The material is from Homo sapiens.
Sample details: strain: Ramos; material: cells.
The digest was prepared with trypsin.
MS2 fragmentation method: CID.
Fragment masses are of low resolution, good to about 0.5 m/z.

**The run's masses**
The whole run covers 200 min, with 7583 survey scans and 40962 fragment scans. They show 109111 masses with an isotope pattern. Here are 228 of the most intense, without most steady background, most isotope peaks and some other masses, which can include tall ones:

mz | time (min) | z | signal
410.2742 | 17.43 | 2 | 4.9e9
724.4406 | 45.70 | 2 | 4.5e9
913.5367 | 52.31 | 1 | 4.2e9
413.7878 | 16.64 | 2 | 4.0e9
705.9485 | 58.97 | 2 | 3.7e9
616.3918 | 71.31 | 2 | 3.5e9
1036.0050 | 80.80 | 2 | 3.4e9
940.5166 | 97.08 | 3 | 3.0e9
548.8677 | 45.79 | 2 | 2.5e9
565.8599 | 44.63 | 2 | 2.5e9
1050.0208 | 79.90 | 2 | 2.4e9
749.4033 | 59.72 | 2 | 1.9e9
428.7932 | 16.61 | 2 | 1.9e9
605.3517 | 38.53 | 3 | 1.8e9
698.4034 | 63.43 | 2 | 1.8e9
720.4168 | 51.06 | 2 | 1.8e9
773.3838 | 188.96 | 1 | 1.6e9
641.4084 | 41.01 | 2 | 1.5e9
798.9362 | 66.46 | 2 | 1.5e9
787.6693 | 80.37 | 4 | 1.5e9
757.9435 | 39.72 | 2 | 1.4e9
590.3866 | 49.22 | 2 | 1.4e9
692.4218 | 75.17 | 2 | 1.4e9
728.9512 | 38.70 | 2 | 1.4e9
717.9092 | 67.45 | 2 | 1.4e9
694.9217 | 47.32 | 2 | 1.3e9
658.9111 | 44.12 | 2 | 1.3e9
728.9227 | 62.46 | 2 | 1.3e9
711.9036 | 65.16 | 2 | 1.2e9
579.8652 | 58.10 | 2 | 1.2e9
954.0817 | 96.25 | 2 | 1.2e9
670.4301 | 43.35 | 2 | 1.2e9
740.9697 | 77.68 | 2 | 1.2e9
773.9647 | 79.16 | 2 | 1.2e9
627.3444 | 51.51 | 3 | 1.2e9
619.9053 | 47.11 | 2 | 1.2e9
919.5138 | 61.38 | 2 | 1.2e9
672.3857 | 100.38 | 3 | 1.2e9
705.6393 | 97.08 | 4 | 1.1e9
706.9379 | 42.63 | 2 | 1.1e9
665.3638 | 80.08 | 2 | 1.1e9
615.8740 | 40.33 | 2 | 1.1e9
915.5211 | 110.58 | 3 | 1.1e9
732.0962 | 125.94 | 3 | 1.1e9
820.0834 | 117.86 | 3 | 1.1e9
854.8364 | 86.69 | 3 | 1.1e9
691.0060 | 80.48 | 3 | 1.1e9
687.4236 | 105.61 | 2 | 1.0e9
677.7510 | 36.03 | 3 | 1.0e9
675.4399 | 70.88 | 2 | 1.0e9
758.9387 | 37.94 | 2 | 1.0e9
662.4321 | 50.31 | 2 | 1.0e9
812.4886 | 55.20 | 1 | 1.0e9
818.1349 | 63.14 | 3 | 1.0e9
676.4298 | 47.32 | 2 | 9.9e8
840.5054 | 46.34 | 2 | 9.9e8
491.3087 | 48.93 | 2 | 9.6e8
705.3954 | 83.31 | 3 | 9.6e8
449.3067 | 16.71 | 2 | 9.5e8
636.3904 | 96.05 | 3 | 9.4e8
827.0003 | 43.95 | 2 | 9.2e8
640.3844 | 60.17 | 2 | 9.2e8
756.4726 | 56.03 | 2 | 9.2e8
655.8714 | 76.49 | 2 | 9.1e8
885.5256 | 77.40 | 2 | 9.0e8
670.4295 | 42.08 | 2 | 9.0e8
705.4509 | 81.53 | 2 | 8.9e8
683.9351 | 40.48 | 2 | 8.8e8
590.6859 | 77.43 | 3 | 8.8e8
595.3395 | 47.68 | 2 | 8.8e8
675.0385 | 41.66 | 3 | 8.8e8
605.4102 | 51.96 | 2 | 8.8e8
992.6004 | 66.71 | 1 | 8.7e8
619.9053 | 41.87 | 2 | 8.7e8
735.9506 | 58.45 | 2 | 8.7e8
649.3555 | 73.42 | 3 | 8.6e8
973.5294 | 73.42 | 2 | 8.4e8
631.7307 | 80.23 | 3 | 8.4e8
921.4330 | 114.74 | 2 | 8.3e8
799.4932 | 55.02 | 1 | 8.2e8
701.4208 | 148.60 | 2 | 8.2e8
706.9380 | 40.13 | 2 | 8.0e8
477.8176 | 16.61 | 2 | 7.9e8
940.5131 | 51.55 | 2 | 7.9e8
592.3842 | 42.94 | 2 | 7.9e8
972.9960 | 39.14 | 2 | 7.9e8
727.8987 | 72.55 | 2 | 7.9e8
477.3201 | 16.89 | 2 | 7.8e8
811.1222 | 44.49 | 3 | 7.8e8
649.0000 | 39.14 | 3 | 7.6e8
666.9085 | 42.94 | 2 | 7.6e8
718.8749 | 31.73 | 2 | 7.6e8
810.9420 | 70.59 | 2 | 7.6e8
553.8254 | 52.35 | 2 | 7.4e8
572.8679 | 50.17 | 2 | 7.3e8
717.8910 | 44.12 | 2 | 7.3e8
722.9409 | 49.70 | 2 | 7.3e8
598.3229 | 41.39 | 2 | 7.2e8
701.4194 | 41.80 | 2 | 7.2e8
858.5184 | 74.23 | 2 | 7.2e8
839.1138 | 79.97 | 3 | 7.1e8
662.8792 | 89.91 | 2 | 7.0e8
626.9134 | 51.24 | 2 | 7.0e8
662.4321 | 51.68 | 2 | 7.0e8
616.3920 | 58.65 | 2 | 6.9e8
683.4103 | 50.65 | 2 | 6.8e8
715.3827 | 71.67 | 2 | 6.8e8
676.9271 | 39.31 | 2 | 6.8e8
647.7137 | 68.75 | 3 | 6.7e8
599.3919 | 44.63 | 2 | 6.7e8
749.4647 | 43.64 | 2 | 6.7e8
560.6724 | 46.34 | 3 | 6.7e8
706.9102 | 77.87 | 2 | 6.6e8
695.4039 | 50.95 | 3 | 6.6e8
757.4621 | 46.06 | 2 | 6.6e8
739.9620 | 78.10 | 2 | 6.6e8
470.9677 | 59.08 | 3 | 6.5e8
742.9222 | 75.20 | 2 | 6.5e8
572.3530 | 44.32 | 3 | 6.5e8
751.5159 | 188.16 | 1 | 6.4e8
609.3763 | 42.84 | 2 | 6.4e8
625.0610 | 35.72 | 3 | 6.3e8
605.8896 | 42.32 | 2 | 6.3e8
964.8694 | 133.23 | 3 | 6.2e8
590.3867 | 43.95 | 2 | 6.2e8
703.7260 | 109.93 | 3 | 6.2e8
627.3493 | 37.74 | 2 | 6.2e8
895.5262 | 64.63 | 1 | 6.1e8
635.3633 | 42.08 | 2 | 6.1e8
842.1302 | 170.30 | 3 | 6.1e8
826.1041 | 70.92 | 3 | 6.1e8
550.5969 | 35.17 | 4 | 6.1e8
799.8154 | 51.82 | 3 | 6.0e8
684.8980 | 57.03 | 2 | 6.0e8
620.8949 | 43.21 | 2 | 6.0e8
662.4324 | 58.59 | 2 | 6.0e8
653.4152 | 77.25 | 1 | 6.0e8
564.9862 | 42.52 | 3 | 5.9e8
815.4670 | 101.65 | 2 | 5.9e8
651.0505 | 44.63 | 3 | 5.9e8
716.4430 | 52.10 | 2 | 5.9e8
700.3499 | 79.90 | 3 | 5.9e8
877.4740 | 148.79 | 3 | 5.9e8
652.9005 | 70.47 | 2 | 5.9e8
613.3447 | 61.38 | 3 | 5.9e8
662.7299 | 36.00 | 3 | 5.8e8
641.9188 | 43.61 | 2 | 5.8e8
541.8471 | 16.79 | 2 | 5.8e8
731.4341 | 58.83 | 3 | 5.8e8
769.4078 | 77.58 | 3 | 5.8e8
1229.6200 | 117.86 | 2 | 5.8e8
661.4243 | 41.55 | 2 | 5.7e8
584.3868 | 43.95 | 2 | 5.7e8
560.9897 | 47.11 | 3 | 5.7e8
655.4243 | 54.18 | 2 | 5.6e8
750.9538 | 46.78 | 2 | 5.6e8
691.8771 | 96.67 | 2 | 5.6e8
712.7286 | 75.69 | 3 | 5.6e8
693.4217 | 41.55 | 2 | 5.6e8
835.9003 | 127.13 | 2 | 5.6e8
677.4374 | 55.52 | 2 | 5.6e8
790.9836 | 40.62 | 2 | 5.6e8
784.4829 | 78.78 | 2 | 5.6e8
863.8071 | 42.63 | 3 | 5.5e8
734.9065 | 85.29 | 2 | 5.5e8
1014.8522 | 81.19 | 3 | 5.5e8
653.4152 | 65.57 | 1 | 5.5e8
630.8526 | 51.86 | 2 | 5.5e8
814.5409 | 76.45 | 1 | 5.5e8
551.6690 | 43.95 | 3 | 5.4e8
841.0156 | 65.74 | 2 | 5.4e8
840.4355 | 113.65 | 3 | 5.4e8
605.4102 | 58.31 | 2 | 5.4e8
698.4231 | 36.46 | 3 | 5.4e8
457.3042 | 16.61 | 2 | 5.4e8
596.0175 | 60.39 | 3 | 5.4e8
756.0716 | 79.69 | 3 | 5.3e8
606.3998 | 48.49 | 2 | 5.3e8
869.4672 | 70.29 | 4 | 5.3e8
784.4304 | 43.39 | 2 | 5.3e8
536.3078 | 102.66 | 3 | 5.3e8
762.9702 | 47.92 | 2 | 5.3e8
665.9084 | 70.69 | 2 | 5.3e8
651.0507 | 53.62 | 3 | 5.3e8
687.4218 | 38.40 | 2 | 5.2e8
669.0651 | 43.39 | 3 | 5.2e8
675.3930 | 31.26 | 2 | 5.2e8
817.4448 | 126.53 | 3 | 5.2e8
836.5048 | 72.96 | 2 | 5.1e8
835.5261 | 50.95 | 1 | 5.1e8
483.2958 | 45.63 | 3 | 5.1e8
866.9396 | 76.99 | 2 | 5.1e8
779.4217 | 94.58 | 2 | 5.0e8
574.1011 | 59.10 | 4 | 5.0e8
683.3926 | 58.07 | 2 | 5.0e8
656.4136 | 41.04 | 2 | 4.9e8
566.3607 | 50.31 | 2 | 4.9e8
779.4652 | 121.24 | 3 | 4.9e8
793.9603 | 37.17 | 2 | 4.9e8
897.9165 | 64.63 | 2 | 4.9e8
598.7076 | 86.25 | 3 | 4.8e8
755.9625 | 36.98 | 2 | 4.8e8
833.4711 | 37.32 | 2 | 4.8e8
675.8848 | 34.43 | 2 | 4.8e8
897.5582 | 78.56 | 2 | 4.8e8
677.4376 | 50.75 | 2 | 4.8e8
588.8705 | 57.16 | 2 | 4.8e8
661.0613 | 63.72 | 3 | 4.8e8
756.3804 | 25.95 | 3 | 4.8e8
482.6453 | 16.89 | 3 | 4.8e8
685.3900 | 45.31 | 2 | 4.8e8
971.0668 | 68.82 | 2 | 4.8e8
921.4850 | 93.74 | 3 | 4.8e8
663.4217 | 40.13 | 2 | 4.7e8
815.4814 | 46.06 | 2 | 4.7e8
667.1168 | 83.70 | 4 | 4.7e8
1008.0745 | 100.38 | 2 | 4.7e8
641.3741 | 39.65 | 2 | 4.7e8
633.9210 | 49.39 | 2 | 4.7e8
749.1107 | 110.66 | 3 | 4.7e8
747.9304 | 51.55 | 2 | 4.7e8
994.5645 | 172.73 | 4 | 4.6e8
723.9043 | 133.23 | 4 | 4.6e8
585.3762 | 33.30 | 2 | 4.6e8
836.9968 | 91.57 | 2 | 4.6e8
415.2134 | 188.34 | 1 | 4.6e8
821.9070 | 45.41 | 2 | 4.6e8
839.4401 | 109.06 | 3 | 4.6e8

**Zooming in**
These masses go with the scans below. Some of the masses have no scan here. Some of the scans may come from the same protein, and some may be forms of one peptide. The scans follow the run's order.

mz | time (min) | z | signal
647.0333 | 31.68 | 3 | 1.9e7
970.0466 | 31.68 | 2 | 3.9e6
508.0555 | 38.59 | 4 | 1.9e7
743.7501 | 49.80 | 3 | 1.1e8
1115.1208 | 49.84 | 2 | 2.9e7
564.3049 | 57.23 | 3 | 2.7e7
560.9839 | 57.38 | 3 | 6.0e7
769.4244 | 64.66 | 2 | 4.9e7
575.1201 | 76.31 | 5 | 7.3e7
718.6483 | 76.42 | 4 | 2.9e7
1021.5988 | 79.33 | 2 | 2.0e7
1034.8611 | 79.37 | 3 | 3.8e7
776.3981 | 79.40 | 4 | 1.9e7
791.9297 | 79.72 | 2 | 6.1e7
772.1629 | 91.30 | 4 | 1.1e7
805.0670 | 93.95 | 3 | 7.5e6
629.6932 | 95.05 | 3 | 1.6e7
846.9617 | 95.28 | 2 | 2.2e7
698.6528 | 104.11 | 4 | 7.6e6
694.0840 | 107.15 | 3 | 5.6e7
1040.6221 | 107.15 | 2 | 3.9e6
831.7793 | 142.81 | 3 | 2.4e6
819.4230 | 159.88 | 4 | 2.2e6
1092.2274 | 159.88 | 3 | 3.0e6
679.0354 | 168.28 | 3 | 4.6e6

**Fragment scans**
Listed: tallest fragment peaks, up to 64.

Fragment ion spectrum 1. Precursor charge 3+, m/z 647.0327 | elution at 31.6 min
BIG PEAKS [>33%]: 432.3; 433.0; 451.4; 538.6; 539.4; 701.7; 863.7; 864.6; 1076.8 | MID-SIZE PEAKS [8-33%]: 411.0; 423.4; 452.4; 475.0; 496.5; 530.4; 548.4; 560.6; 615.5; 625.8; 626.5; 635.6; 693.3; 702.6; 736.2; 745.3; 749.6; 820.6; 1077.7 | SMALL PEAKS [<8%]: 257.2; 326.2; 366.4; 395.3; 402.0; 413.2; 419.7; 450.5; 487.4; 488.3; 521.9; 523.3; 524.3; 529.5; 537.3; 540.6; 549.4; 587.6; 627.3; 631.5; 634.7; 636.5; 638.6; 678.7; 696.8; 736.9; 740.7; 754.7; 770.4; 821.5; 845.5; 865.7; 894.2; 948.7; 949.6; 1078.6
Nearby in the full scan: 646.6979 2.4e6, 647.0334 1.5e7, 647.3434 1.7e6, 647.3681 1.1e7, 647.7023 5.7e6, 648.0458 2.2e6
Peak annotations:
451.4 → y1
538.6 → y2
863.7 → y5
432.3 → y5^2
496.5 → y6^2
560.6 → y7^2
548.4 → b3
635.6 → b4
820.6 → b6
411.0 → b6^2
948.7 → b7
475.0 → b7^2
1076.8 → b8
701.7 → b11^2
745.3 → b12^2
736.2 → b12-H2O^2
749.6 → b5 or y4-NH3
452.4 → y1 isotope
549.4 → b3 isotope
636.5 → b4 isotope
821.5 → b6 isotope
864.6 → y5 isotope
949.6 → b7 isotope
1077.7 → b8 isotope
Potential peptides:
1. (+304.21)-GSVSNAQQPDLSK(+304.21) | 99%
Source protein: Glucocorticoid receptor (NR3C1, P04150)

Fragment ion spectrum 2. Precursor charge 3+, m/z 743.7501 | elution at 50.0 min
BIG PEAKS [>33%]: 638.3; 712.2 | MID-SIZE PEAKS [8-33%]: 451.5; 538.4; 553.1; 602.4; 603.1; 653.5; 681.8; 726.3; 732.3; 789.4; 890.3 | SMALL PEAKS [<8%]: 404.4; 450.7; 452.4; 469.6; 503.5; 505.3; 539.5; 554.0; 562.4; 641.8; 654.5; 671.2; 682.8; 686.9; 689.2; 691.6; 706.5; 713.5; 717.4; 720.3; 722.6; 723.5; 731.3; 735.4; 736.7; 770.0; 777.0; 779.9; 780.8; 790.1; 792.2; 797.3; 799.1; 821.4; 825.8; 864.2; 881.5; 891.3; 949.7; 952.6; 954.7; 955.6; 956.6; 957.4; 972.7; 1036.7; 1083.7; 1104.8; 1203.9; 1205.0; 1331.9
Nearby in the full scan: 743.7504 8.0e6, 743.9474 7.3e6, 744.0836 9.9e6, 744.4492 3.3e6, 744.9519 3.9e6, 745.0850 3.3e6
Peak annotations:
451.5 → y1
538.4 → y2
653.5 → y3
955.6 → y6
404.4 → b1
562.4 → b3
1104.8 → b9
553.1 → b9^2
1203.9 → b10
602.4 → b10^2
638.3 → b11^2
681.8 → b12^2
789.4 → b14^2
890.3 → b16^2
722.6 → y4-H2O
723.5 → y4-NH3
452.4 → y1 isotope
539.5 → y2 isotope
654.5 → y3 isotope
Potential peptides:
1. (+304.21)-VSASSPSLAVASQSDSK(+304.21) | 90%
Source protein: Glucocorticoid receptor (NR3C1, P04150)

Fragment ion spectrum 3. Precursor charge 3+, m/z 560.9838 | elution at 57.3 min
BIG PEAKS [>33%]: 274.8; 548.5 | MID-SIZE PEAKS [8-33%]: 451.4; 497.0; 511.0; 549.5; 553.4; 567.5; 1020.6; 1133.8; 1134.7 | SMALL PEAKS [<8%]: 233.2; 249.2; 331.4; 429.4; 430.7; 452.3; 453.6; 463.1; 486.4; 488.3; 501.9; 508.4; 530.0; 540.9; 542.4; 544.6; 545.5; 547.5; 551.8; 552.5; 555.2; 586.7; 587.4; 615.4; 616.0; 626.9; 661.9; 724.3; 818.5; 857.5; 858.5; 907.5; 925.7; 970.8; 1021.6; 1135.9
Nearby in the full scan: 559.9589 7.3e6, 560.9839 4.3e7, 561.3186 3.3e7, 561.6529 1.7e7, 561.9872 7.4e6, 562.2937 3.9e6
Peak annotations:
451.4 → y1
548.5 → y2
274.8 → y2^2
331.4 → y3^2
857.5 → b8
1020.6 → b9
511.0 → b9^2
1133.8 → b10
567.5 → b10^2
616.0 → b11^2
501.9 → b9-H2O^2
452.3 → y1 isotope
549.5 → y2 isotope
1021.6 → b9 isotope
1134.7 → b10 isotope
Potential peptides:
1. YAHGLISDYIPK(+304.21) | 99%
Source protein: Ribonuclease H2 subunit B (RNASEH2B, Q5TBB1)

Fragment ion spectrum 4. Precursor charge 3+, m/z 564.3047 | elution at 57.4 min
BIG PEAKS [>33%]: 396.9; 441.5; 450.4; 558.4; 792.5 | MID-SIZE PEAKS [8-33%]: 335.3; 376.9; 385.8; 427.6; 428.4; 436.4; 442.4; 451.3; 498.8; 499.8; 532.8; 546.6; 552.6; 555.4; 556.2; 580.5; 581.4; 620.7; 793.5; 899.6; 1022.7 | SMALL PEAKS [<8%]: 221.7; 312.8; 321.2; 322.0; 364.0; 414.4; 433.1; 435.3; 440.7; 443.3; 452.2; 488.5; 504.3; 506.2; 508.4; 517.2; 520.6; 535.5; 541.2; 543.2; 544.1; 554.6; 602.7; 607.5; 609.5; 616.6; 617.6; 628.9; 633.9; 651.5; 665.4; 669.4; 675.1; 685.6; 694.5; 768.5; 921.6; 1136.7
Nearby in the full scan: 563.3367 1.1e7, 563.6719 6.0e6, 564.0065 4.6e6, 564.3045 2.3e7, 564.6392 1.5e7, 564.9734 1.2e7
Peak annotations:
792.5 → y6
396.9 → y6^2
921.6 → y7
1022.7 → y8
1136.7 → y9
669.4 → b3
335.3 → b3^2
385.8 → b4^2
899.6 → b5
450.4 → b5^2
498.8 → b6^2
628.9 → b8^2
685.6 → b9^2
651.5 → b3-H2O
441.5 → b5-H2O^2
414.4 → a1
555.4 → b2 or b7-H2O^2
558.4 → p-H2O^3
793.5 → y6 isotope
Potential peptides:
1. (+304.21)-HLNTEPMEIFR | 99%
Source protein: Signal transducer and activator of transcription 2 (STAT2, P52630)

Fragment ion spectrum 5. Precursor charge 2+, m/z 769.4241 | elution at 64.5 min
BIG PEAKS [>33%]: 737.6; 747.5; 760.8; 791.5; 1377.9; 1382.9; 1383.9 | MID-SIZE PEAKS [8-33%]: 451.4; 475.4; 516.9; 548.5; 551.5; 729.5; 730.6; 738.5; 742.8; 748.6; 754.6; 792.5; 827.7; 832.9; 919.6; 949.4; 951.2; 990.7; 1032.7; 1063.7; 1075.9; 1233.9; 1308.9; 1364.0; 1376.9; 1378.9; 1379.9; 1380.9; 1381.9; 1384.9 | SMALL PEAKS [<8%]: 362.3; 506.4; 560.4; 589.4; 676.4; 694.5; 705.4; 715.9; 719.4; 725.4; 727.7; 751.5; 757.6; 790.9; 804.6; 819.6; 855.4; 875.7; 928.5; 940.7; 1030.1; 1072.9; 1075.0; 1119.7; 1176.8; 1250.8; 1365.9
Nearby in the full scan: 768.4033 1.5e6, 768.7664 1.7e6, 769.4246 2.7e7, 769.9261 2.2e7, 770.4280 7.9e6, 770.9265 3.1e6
Peak annotations:
506.4 → y4
747.5 → y6
1063.7 → y9
1176.8 → y10
362.3 → b1
589.4 → b3
676.4 → b4
791.5 → b5
919.6 → b6
1032.7 → b7
1119.7 → b8
1250.8 → b9
1364.0 → b10
729.5 → y6-H2O
730.6 → y6-NH3
475.4 → b2 or y8^2
760.8 → p-H2O^2
748.6 → y6 isotope
792.5 → b5 isotope
Potential peptides:
1. (+304.21)-GLNSDQLSMLR | 99%
Source protein: Signal transducer and activator of transcription 2 (STAT2, P52630)

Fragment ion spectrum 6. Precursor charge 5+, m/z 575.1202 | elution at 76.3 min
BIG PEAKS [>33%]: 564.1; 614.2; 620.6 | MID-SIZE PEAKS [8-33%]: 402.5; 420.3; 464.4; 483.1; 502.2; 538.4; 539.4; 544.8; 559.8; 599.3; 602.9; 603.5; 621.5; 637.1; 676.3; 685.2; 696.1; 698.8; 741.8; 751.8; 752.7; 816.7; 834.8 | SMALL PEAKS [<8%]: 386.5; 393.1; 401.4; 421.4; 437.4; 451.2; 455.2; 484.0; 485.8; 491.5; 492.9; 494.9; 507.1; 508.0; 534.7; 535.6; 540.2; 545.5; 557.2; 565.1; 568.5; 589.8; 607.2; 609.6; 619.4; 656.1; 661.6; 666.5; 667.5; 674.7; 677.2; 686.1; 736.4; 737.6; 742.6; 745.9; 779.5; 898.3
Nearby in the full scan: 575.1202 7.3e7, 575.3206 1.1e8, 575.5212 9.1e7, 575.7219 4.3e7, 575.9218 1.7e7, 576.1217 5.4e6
Peak annotations:
401.4 → y3
538.4 → y4
666.5 → y5
779.5 → y6
483.1 → y8^2
685.2 → y11^2
741.8 → y12^2
834.8 → y14^2
420.3 → b1
620.6 → b3
696.1 → b10^2
502.2 → b11^3
816.7 → b12^2
544.8 → b12^3
599.3 → b13^3
637.1 → b14^3
698.8 → b16^3
421.4 → b1 isotope
621.5 → b3 isotope
Potential peptides:
1. (+304.21)-DAEPRPPHGELQYLGQIQHILR | 99%
Source protein: Thymidylate synthase (TYMS, P04818)

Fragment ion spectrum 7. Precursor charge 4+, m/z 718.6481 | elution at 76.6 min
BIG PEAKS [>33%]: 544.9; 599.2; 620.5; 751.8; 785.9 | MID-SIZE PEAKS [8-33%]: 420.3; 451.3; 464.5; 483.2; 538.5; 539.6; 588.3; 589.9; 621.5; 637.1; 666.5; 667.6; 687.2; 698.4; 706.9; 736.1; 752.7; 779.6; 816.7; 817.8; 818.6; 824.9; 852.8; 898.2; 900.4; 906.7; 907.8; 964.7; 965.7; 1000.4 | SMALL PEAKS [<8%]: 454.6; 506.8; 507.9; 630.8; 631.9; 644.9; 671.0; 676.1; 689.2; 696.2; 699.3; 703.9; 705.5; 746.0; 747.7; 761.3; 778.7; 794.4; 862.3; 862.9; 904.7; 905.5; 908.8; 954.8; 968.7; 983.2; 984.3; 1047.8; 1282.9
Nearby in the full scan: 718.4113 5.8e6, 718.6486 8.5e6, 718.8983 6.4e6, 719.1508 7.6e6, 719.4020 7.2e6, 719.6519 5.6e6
Same neutral mass as scan 6, in a different charge state and at about the same time. The peaks in common include that scan's b10^2, b12^2, b12^3, b13^3, y4, y5, y6 and y8^2.
Peak annotations:
538.5 → y4
666.5 → y5
779.6 → y6
964.7 → y8
483.2 → y8^2
1000.4 → y17^2
751.8 → y19^3
420.3 → b1
620.5 → b3
696.2 → b10^2
816.7 → b12^2
544.9 → b12^3
898.2 → b13^2
599.2 → b13^3
954.8 → b14^2
983.2 → b15^2
621.5 → b3 isotope
965.7 → y8 isotope
Potential peptides:
1. (+304.21)-DAEPRPPHGELQYLGQIQHILR | 99%
Source protein: Thymidylate synthase (TYMS, P04818)

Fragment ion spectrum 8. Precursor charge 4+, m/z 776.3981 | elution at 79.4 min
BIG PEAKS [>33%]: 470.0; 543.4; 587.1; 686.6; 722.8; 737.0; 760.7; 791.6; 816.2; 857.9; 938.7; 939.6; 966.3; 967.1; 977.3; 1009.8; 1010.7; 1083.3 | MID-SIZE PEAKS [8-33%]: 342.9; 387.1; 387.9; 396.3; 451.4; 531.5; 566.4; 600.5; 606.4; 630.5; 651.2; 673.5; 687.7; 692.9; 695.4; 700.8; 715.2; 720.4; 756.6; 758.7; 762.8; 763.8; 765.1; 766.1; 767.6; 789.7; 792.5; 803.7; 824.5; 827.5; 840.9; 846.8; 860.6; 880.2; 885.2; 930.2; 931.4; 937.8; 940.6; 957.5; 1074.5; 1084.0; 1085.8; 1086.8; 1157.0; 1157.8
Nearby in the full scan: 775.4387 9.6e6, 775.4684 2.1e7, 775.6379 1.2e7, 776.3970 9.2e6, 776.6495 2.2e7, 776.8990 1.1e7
Peak annotations:
451.4 → y3
566.4 → y4
695.4 → y5
824.5 → y6
686.6 → y8^2
880.2 → y12^2
937.8 → y13^2
966.3 → y14^2
1009.8 → y15^2
1083.3 → y16^2
722.8 → y16^3
1157.0 → y17^2
720.4 → b4
791.6 → b5
938.7 → b6
1085.8 → b7
737.0 → b11^2
587.1 → y12^3 or b8^2
816.2 → y11^2 or b13^2
857.9 → y20^3 or b14-H2O^2
792.5 → b5 isotope
1086.8 → b7 isotope
Potential peptides:
1. (+304.21)-VQSTAFFSGDQASTDK(+304.21)EEDYIR | 99%
Source protein: Ribonuclease H2 subunit B (RNASEH2B, Q5TBB1)

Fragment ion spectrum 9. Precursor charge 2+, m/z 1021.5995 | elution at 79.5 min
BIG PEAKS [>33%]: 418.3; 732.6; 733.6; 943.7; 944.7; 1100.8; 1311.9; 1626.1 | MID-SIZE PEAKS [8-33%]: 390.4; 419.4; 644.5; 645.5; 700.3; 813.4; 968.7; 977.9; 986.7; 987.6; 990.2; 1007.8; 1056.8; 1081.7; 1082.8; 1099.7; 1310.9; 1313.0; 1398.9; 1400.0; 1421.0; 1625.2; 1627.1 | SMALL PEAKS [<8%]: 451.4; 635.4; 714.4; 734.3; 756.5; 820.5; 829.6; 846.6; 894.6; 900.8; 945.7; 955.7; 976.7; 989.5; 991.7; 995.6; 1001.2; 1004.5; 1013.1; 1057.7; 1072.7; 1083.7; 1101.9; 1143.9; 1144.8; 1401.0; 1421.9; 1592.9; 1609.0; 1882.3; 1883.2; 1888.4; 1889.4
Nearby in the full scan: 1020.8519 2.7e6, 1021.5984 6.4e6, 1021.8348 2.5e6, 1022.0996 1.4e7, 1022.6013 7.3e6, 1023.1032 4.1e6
Peak annotations:
451.4 → y1
635.4 → y3
732.6 → y4
846.6 → y5
943.7 → y6
1056.8 → y7
1143.9 → y8
1398.9 → y11
700.3 → y11^2
1625.2 → y13
813.4 → y13^2
418.3 → b1
644.5 → b3
986.7 → b7
1099.7 → b8
1310.9 → b10
829.6 → y5-NH3
968.7 → b7-H2O
1081.7 → b8-H2O
390.4 → a1
419.4 → b1 isotope
733.6 → y4 isotope
1057.7 → y7 isotope
1144.8 → y8 isotope
Potential peptides:
1. (+304.21)-LPEPSASLPNPPSK(+304.21) | 99%
Source protein: Ribonuclease H2 subunit B (RNASEH2B, Q5TBB1)

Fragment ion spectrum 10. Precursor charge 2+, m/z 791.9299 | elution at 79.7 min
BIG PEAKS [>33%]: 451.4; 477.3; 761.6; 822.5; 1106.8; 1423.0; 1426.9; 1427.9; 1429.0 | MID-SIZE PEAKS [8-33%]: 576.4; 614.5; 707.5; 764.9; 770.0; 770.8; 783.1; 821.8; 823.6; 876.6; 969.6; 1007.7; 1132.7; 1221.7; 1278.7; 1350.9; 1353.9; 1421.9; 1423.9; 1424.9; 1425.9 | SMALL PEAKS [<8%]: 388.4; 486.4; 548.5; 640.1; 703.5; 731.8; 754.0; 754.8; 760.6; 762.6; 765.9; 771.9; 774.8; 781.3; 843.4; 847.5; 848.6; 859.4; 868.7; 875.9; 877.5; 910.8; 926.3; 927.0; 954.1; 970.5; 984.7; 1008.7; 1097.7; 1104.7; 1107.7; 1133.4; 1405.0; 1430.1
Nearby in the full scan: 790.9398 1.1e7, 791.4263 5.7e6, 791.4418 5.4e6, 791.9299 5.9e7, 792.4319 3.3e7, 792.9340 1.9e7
Peak annotations:
451.4 → y1
614.5 → y2
761.6 → y3
876.6 → y4
1007.7 → y5
1106.8 → y6
1221.7 → y7
477.3 → b2
576.4 → b3
707.5 → b4
822.5 → b5
969.6 → b6
1132.7 → b7
548.5 → a3
1104.7 → a7
783.1 → p-H2O^2
762.6 → y3 isotope
823.6 → b5 isotope
877.5 → y4 isotope
970.5 → b6 isotope
1008.7 → y5 isotope
1107.7 → y6 isotope
Potential peptides:
1. (+304.21)-GDVMDFYK(+304.21) | 99%
Source protein: Glucocorticoid receptor (NR3C1, P04150)

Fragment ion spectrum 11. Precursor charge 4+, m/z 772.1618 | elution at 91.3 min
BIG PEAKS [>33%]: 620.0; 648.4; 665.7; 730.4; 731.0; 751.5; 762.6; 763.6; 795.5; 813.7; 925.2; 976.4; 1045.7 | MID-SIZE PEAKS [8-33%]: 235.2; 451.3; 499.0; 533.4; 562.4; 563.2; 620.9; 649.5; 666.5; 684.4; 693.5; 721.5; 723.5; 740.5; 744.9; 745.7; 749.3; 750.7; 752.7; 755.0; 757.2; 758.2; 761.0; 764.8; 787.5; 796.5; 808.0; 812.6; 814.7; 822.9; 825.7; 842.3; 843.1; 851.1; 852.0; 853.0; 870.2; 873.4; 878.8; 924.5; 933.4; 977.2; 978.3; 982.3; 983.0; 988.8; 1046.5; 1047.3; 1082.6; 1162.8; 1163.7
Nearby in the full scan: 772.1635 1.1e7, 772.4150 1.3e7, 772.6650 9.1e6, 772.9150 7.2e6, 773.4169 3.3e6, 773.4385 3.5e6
Peak annotations:
451.3 → y1
665.7 → y3
762.6 → y4
499.0 → y6^2
730.4 → y10^2
851.1 → y12^2
924.5 → y13^2
982.3 → y14^2
620.0 → b8^2
693.5 → b9^2
813.7 → b11^2
878.8 → b12^2
988.8 → b14^2
1045.7 → b15^2
1162.8 → b17^2
808.0 → b18^3
763.6 → y4 isotope
Potential peptides:
1. IDDFK(+304.21)AEDFQIEGYNPHPTIK(+304.21) | 99%
Source protein: Thymidylate synthase (TYMS, P04818)

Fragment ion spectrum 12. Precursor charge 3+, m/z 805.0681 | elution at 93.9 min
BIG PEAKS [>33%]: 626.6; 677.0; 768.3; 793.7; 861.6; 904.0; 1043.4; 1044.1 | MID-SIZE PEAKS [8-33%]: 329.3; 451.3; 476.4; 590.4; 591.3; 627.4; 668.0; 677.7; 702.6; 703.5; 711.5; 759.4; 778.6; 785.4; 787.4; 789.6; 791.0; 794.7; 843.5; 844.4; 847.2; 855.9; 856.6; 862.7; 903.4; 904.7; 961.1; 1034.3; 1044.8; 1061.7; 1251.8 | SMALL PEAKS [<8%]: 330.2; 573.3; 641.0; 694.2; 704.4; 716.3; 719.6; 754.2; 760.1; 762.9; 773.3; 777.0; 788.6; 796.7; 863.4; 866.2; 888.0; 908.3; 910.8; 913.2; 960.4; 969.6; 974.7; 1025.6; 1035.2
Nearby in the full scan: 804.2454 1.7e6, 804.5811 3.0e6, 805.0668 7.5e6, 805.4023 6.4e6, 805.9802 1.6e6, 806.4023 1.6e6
Peak annotations:
329.3 → y3
476.4 → y4
590.4 → y5
703.5 → y6
861.6 → y8
974.7 → y9
1061.7 → y10
1251.8 → b9
626.6 → b9^2
677.0 → b10^2
777.0 → b12^2
855.9 → b14^2
969.6 → b16^2
1043.4 → b17^2
843.5 → y8-H2O
844.4 → y8-NH3
668.0 → b10-H2O^2
711.5 → b11-H2O^2
768.3 → b12-H2O^2
847.2 → b14-H2O^2
903.4 → b15-H2O^2
1034.3 → b17-H2O^2
591.3 → y5 isotope
704.4 → y6 isotope
862.7 → y8 isotope
Potential peptides:
1. (+304.21)-C(+57.02)QGSGDDNLTSLGTLNFPGR | 99%
Source protein: Glucocorticoid receptor (NR3C1, P04150)

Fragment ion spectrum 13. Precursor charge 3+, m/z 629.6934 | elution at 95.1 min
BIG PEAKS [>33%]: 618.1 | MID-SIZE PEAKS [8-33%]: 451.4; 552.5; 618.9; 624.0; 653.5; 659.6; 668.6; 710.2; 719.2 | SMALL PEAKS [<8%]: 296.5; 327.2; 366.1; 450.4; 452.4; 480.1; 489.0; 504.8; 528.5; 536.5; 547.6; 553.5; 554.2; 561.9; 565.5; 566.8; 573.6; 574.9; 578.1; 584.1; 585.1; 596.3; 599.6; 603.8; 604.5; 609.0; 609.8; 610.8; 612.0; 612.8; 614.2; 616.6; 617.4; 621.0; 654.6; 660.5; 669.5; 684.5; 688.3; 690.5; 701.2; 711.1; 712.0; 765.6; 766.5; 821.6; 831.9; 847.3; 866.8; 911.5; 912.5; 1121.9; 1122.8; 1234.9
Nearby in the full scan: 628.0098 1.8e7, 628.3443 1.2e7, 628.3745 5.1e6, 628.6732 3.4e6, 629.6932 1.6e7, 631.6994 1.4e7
Peak annotations:
451.4 → y1
552.5 → y2
653.5 → y3
489.0 → y6^2
911.5 → b7
618.1 → b10^2
668.6 → b11^2
719.2 → b12^2
609.0 → b10-H2O^2
659.6 → b11-H2O^2
710.2 → b12-H2O^2
624.0 → p-H2O^3
452.4 → y1 isotope
553.5 → y2 isotope
654.6 → y3 isotope
Potential peptides:
1. YSLRDEFPLLTTK(+304.21) | 99%
Source protein: Thymidylate synthase (TYMS, P04818)

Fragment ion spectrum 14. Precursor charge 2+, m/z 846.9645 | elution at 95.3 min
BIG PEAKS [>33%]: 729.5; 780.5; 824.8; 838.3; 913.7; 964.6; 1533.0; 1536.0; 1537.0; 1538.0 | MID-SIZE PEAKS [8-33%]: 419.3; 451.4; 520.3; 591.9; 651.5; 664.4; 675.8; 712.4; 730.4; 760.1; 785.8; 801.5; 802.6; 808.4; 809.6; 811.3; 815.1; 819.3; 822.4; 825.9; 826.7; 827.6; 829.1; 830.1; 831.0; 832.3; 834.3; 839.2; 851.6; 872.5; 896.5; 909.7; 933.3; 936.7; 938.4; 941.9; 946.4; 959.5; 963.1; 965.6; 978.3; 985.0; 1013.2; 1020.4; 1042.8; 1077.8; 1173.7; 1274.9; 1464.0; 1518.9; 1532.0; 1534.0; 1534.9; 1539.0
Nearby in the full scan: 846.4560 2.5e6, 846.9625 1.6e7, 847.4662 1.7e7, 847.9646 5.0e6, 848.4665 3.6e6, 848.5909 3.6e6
Peak annotations:
729.5 → y6
913.7 → y8
1042.8 → y9
1173.7 → y10
1274.9 → y11
419.3 → b1
520.3 → b2
651.5 → b3
780.5 → b4
851.6 → b5
964.6 → b6
1518.9 → b11
838.3 → p-H2O^2
730.4 → y6 isotope
965.6 → b6 isotope
Potential peptides:
1. (+304.21)-NTMEALPAC(+57.02)LLR | 99%
Source protein: Thymidine kinase, cytosolic (TK1, P04183)

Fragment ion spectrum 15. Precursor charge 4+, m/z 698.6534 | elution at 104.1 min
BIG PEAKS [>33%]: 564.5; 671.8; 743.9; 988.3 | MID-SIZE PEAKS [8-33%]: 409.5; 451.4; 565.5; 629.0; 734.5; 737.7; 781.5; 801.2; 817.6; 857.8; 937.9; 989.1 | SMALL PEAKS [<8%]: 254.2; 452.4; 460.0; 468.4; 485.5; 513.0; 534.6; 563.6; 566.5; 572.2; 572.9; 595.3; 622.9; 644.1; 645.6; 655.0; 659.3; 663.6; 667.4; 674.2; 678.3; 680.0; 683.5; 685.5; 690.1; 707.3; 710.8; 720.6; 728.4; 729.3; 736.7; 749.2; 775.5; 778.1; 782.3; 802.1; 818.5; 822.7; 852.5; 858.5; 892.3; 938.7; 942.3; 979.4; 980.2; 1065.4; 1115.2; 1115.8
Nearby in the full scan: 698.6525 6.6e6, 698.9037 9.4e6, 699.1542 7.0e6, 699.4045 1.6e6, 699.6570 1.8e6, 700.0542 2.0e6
Peak annotations:
451.4 → y1
564.5 → y2
663.6 → y3
720.6 → y4
817.6 → y5
409.5 → y5^2
460.0 → y6^2
680.0 → b6^2
736.7 → b7^2
801.2 → b8^2
857.8 → b9^2
937.9 → b10^2
988.3 → b11^2
1065.4 → b13^2
452.4 → y1 isotope
565.5 → y2 isotope
818.5 → y5 isotope
Potential peptides:
1. (+304.21)-TEK(+304.21)EDFIELC(+57.02)TPGVIK(+304.21) | 99%
Source protein: Glucocorticoid receptor (NR3C1, P04150)

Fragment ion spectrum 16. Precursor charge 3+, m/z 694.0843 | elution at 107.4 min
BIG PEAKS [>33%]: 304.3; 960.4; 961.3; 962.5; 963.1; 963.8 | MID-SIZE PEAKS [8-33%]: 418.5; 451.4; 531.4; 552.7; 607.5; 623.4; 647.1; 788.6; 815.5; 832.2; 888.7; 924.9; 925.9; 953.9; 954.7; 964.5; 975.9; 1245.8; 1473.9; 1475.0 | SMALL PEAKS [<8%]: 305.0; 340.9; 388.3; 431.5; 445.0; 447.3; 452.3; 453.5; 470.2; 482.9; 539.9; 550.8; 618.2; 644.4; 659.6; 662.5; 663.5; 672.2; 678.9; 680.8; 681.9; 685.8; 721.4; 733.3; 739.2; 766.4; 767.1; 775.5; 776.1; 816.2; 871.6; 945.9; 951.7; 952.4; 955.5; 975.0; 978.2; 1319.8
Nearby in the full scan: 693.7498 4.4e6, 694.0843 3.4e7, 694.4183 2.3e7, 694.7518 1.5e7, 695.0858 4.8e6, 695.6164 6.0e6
Peak annotations:
607.5 → y2
304.3 → y2^2
482.9 → y5^2
539.9 → y6^2
647.1 → y8^2
775.5 → y10^2
832.2 → y11^2
531.4 → b2
659.6 → b3
788.6 → b4
1245.8 → b8
623.4 → b8^2
1473.9 → b10
953.9 → b11^2
871.6 → b5-H2O
418.5 → b1 or y4^2
1475.0 → b10 isotope
Potential peptides:
1. (+304.21)-ILQETLNELDK(+304.21)R | 99%
Source protein: Signal transducer and activator of transcription 2 (STAT2, P52630)

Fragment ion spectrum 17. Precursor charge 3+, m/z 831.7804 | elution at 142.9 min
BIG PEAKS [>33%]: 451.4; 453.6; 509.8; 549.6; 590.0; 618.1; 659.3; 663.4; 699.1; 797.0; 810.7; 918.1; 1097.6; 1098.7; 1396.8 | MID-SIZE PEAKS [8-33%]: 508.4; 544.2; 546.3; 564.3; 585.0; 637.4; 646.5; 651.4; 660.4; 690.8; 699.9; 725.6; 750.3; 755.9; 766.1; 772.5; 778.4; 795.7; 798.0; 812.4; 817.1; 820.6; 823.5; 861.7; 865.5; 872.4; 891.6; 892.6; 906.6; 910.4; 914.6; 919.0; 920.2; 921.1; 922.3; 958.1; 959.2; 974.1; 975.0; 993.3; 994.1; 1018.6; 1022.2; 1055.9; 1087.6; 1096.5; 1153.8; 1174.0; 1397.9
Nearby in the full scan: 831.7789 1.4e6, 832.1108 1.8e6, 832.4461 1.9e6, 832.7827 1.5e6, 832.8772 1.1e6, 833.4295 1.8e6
Peak annotations:
546.3 → y4
659.3 → y5
772.5 → y6
1097.6 → y9
549.6 → y9^2
585.0 → y10^2
1018.6 → b7
590.0 → b8^2
663.4 → b9^2
1396.8 → b10
699.1 → b10^2
861.7 → b13^2
918.1 → b14^2
1098.7 → y9 isotope
1397.9 → b10 isotope
Potential peptides:
1. (+304.21)-QSSANLLC(+57.02)FAPDLIINEQR | 90%
Source protein: Glucocorticoid receptor (NR3C1, P04150)

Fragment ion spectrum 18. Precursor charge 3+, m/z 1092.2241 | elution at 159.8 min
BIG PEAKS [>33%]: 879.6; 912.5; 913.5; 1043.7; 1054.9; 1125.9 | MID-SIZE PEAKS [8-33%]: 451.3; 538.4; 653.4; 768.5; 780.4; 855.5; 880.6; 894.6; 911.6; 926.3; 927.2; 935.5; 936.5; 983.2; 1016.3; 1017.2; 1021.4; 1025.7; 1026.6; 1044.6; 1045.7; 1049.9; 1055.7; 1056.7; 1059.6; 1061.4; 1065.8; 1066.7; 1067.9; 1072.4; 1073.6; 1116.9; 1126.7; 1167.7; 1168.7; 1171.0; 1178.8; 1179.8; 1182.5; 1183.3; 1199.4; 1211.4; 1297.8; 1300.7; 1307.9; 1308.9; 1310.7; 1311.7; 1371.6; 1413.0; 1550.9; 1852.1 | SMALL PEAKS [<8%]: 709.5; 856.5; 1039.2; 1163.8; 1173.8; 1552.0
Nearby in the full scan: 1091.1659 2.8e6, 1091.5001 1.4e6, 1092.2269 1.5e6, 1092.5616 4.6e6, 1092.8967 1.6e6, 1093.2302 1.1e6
Peak annotations:
451.3 → y1
538.4 → y2
653.4 → y3
768.5 → y4
855.5 → y5
912.5 → y6
1025.7 → y7
1167.7 → y9
709.5 → b3
780.4 → b4
879.6 → b5
1065.8 → b6
1178.8 → b7
1307.9 → b8
1550.9 → b10
926.3 → b12^2
1054.9 → b14^2
1125.9 → b16^2
1182.5 → b17^2
1311.7 → b20^2
894.6 → y6-H2O
1413.0 → b22^2 or y22-H2O^2
856.5 → y5 isotope
880.6 → b5 isotope
913.5 → y6 isotope
1026.6 → y7 isotope
1066.7 → b6 isotope
1168.7 → y9 isotope
1179.8 → b7 isotope
1308.9 → b8 isotope
1552.0 → b10 isotope
Potential peptides:
1. (+304.21)-QYLAVWIEDQNWQEAALGSDDSK(+304.21) | 99%
Source protein: Signal transducer and activator of transcription 2 (STAT2, P52630)

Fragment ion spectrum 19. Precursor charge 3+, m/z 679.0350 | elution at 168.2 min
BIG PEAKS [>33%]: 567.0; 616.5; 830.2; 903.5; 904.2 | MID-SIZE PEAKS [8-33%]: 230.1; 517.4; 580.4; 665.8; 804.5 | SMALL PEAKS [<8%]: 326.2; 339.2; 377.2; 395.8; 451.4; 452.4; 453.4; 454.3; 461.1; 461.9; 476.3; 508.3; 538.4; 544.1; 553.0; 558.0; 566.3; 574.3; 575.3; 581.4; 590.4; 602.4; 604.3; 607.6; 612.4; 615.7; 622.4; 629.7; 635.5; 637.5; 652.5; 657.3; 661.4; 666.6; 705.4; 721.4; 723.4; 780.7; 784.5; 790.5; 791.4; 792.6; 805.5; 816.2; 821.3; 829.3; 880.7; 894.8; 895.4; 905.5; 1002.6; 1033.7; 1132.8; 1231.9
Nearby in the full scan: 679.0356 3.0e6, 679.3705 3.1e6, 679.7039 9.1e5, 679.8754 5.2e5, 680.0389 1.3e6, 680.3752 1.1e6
Peak annotations:
230.1 → y2
377.2 → y3
476.3 → y4
590.4 → y5
705.4 → y6
804.5 → y7
1002.6 → y9
580.4 → b2
790.5 → b4
905.5 → b5
1033.7 → b6
517.4 → b6^2
1132.8 → b7
567.0 → b7^2
616.5 → b8^2
665.8 → b9^2
830.2 → b12^2
903.5 → y8 or b13^2
581.4 → b2 isotope
791.4 → b4 isotope
805.5 → y7 isotope
Potential peptides:
1. (+304.21)-FQPLDQVVVDNVFPN | 99%
Source protein: Ribonuclease H2 subunit B (RNASEH2B, Q5TBB1)

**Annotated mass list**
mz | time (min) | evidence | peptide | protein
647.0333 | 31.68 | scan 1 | (+304.21)-GSVSNAQQPDLSK(+304.21) | NR3C1
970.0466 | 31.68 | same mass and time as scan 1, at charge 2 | (+304.21)-GSVSNAQQPDLSK(+304.21) | NR3C1
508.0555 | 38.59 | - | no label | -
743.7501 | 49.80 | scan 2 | (+304.21)-VSASSPSLAVASQSDSK(+304.21) | NR3C1
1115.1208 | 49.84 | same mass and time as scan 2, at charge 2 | (+304.21)-VSASSPSLAVASQSDSK(+304.21) | NR3C1
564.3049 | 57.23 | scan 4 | (+304.21)-HLNTEPMEIFR | STAT2
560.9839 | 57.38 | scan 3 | YAHGLISDYIPK(+304.21) | RNASEH2B
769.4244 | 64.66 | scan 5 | (+304.21)-GLNSDQLSMLR | STAT2
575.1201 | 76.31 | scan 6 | (+304.21)-DAEPRPPHGELQYLGQIQHILR | TYMS
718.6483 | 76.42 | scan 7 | (+304.21)-DAEPRPPHGELQYLGQIQHILR | TYMS
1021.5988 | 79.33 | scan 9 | (+304.21)-LPEPSASLPNPPSK(+304.21) | RNASEH2B
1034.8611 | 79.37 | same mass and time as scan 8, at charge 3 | (+304.21)-VQSTAFFSGDQASTDK(+304.21)EEDYIR | RNASEH2B
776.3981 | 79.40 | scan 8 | (+304.21)-VQSTAFFSGDQASTDK(+304.21)EEDYIR | RNASEH2B
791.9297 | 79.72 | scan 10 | (+304.21)-GDVMDFYK(+304.21) | NR3C1
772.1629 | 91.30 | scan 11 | IDDFK(+304.21)AEDFQIEGYNPHPTIK(+304.21) | TYMS
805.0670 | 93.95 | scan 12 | (+304.21)-C(+57.02)QGSGDDNLTSLGTLNFPGR | NR3C1
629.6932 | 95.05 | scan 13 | YSLRDEFPLLTTK(+304.21) | TYMS
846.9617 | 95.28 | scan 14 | (+304.21)-NTMEALPAC(+57.02)LLR | TK1
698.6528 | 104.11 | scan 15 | (+304.21)-TEK(+304.21)EDFIELC(+57.02)TPGVIK(+304.21) | NR3C1
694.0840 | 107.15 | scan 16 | (+304.21)-ILQETLNELDK(+304.21)R | STAT2
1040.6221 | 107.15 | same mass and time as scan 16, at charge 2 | (+304.21)-ILQETLNELDK(+304.21)R | STAT2
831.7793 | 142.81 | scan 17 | (+304.21)-QSSANLLC(+57.02)FAPDLIINEQR | NR3C1
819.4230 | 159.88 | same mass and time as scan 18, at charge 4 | (+304.21)-QYLAVWIEDQNWQEAALGSDDSK(+304.21) | STAT2
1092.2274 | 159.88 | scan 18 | (+304.21)-QYLAVWIEDQNWQEAALGSDDSK(+304.21) | STAT2
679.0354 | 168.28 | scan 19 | (+304.21)-FQPLDQVVVDNVFPN | RNASEH2B

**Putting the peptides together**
- Scans 1, 2, 10, 12, 15 and 17: 6 peptides of Glucocorticoid receptor (NR3C1, P04150). These scans cover residues 24-31, 41-57, 68-80, 278-293, 367-386 and 615-633 of its 777 residues.
- Scans 3, 8, 9 and 19: 4 peptides of Ribonuclease H2 subunit B (RNASEH2B, Q5TBB1). These scans cover residues 110-124, 189-222 and 234-247 of its 312 residues.
- Scans 4, 5, 16 and 18: 4 peptides of Signal transducer and activator of transcription 2 (STAT2, P52630). These scans cover residues 33-55, 198-209, 511-521 and 797-807 of its 851 residues.
- Scans 6, 7, 11 and 13: 3 peptides of Thymidylate synthase (TYMS, P04818). These scans cover residues 21-42, 65-77 and 288-308 of its 313 residues.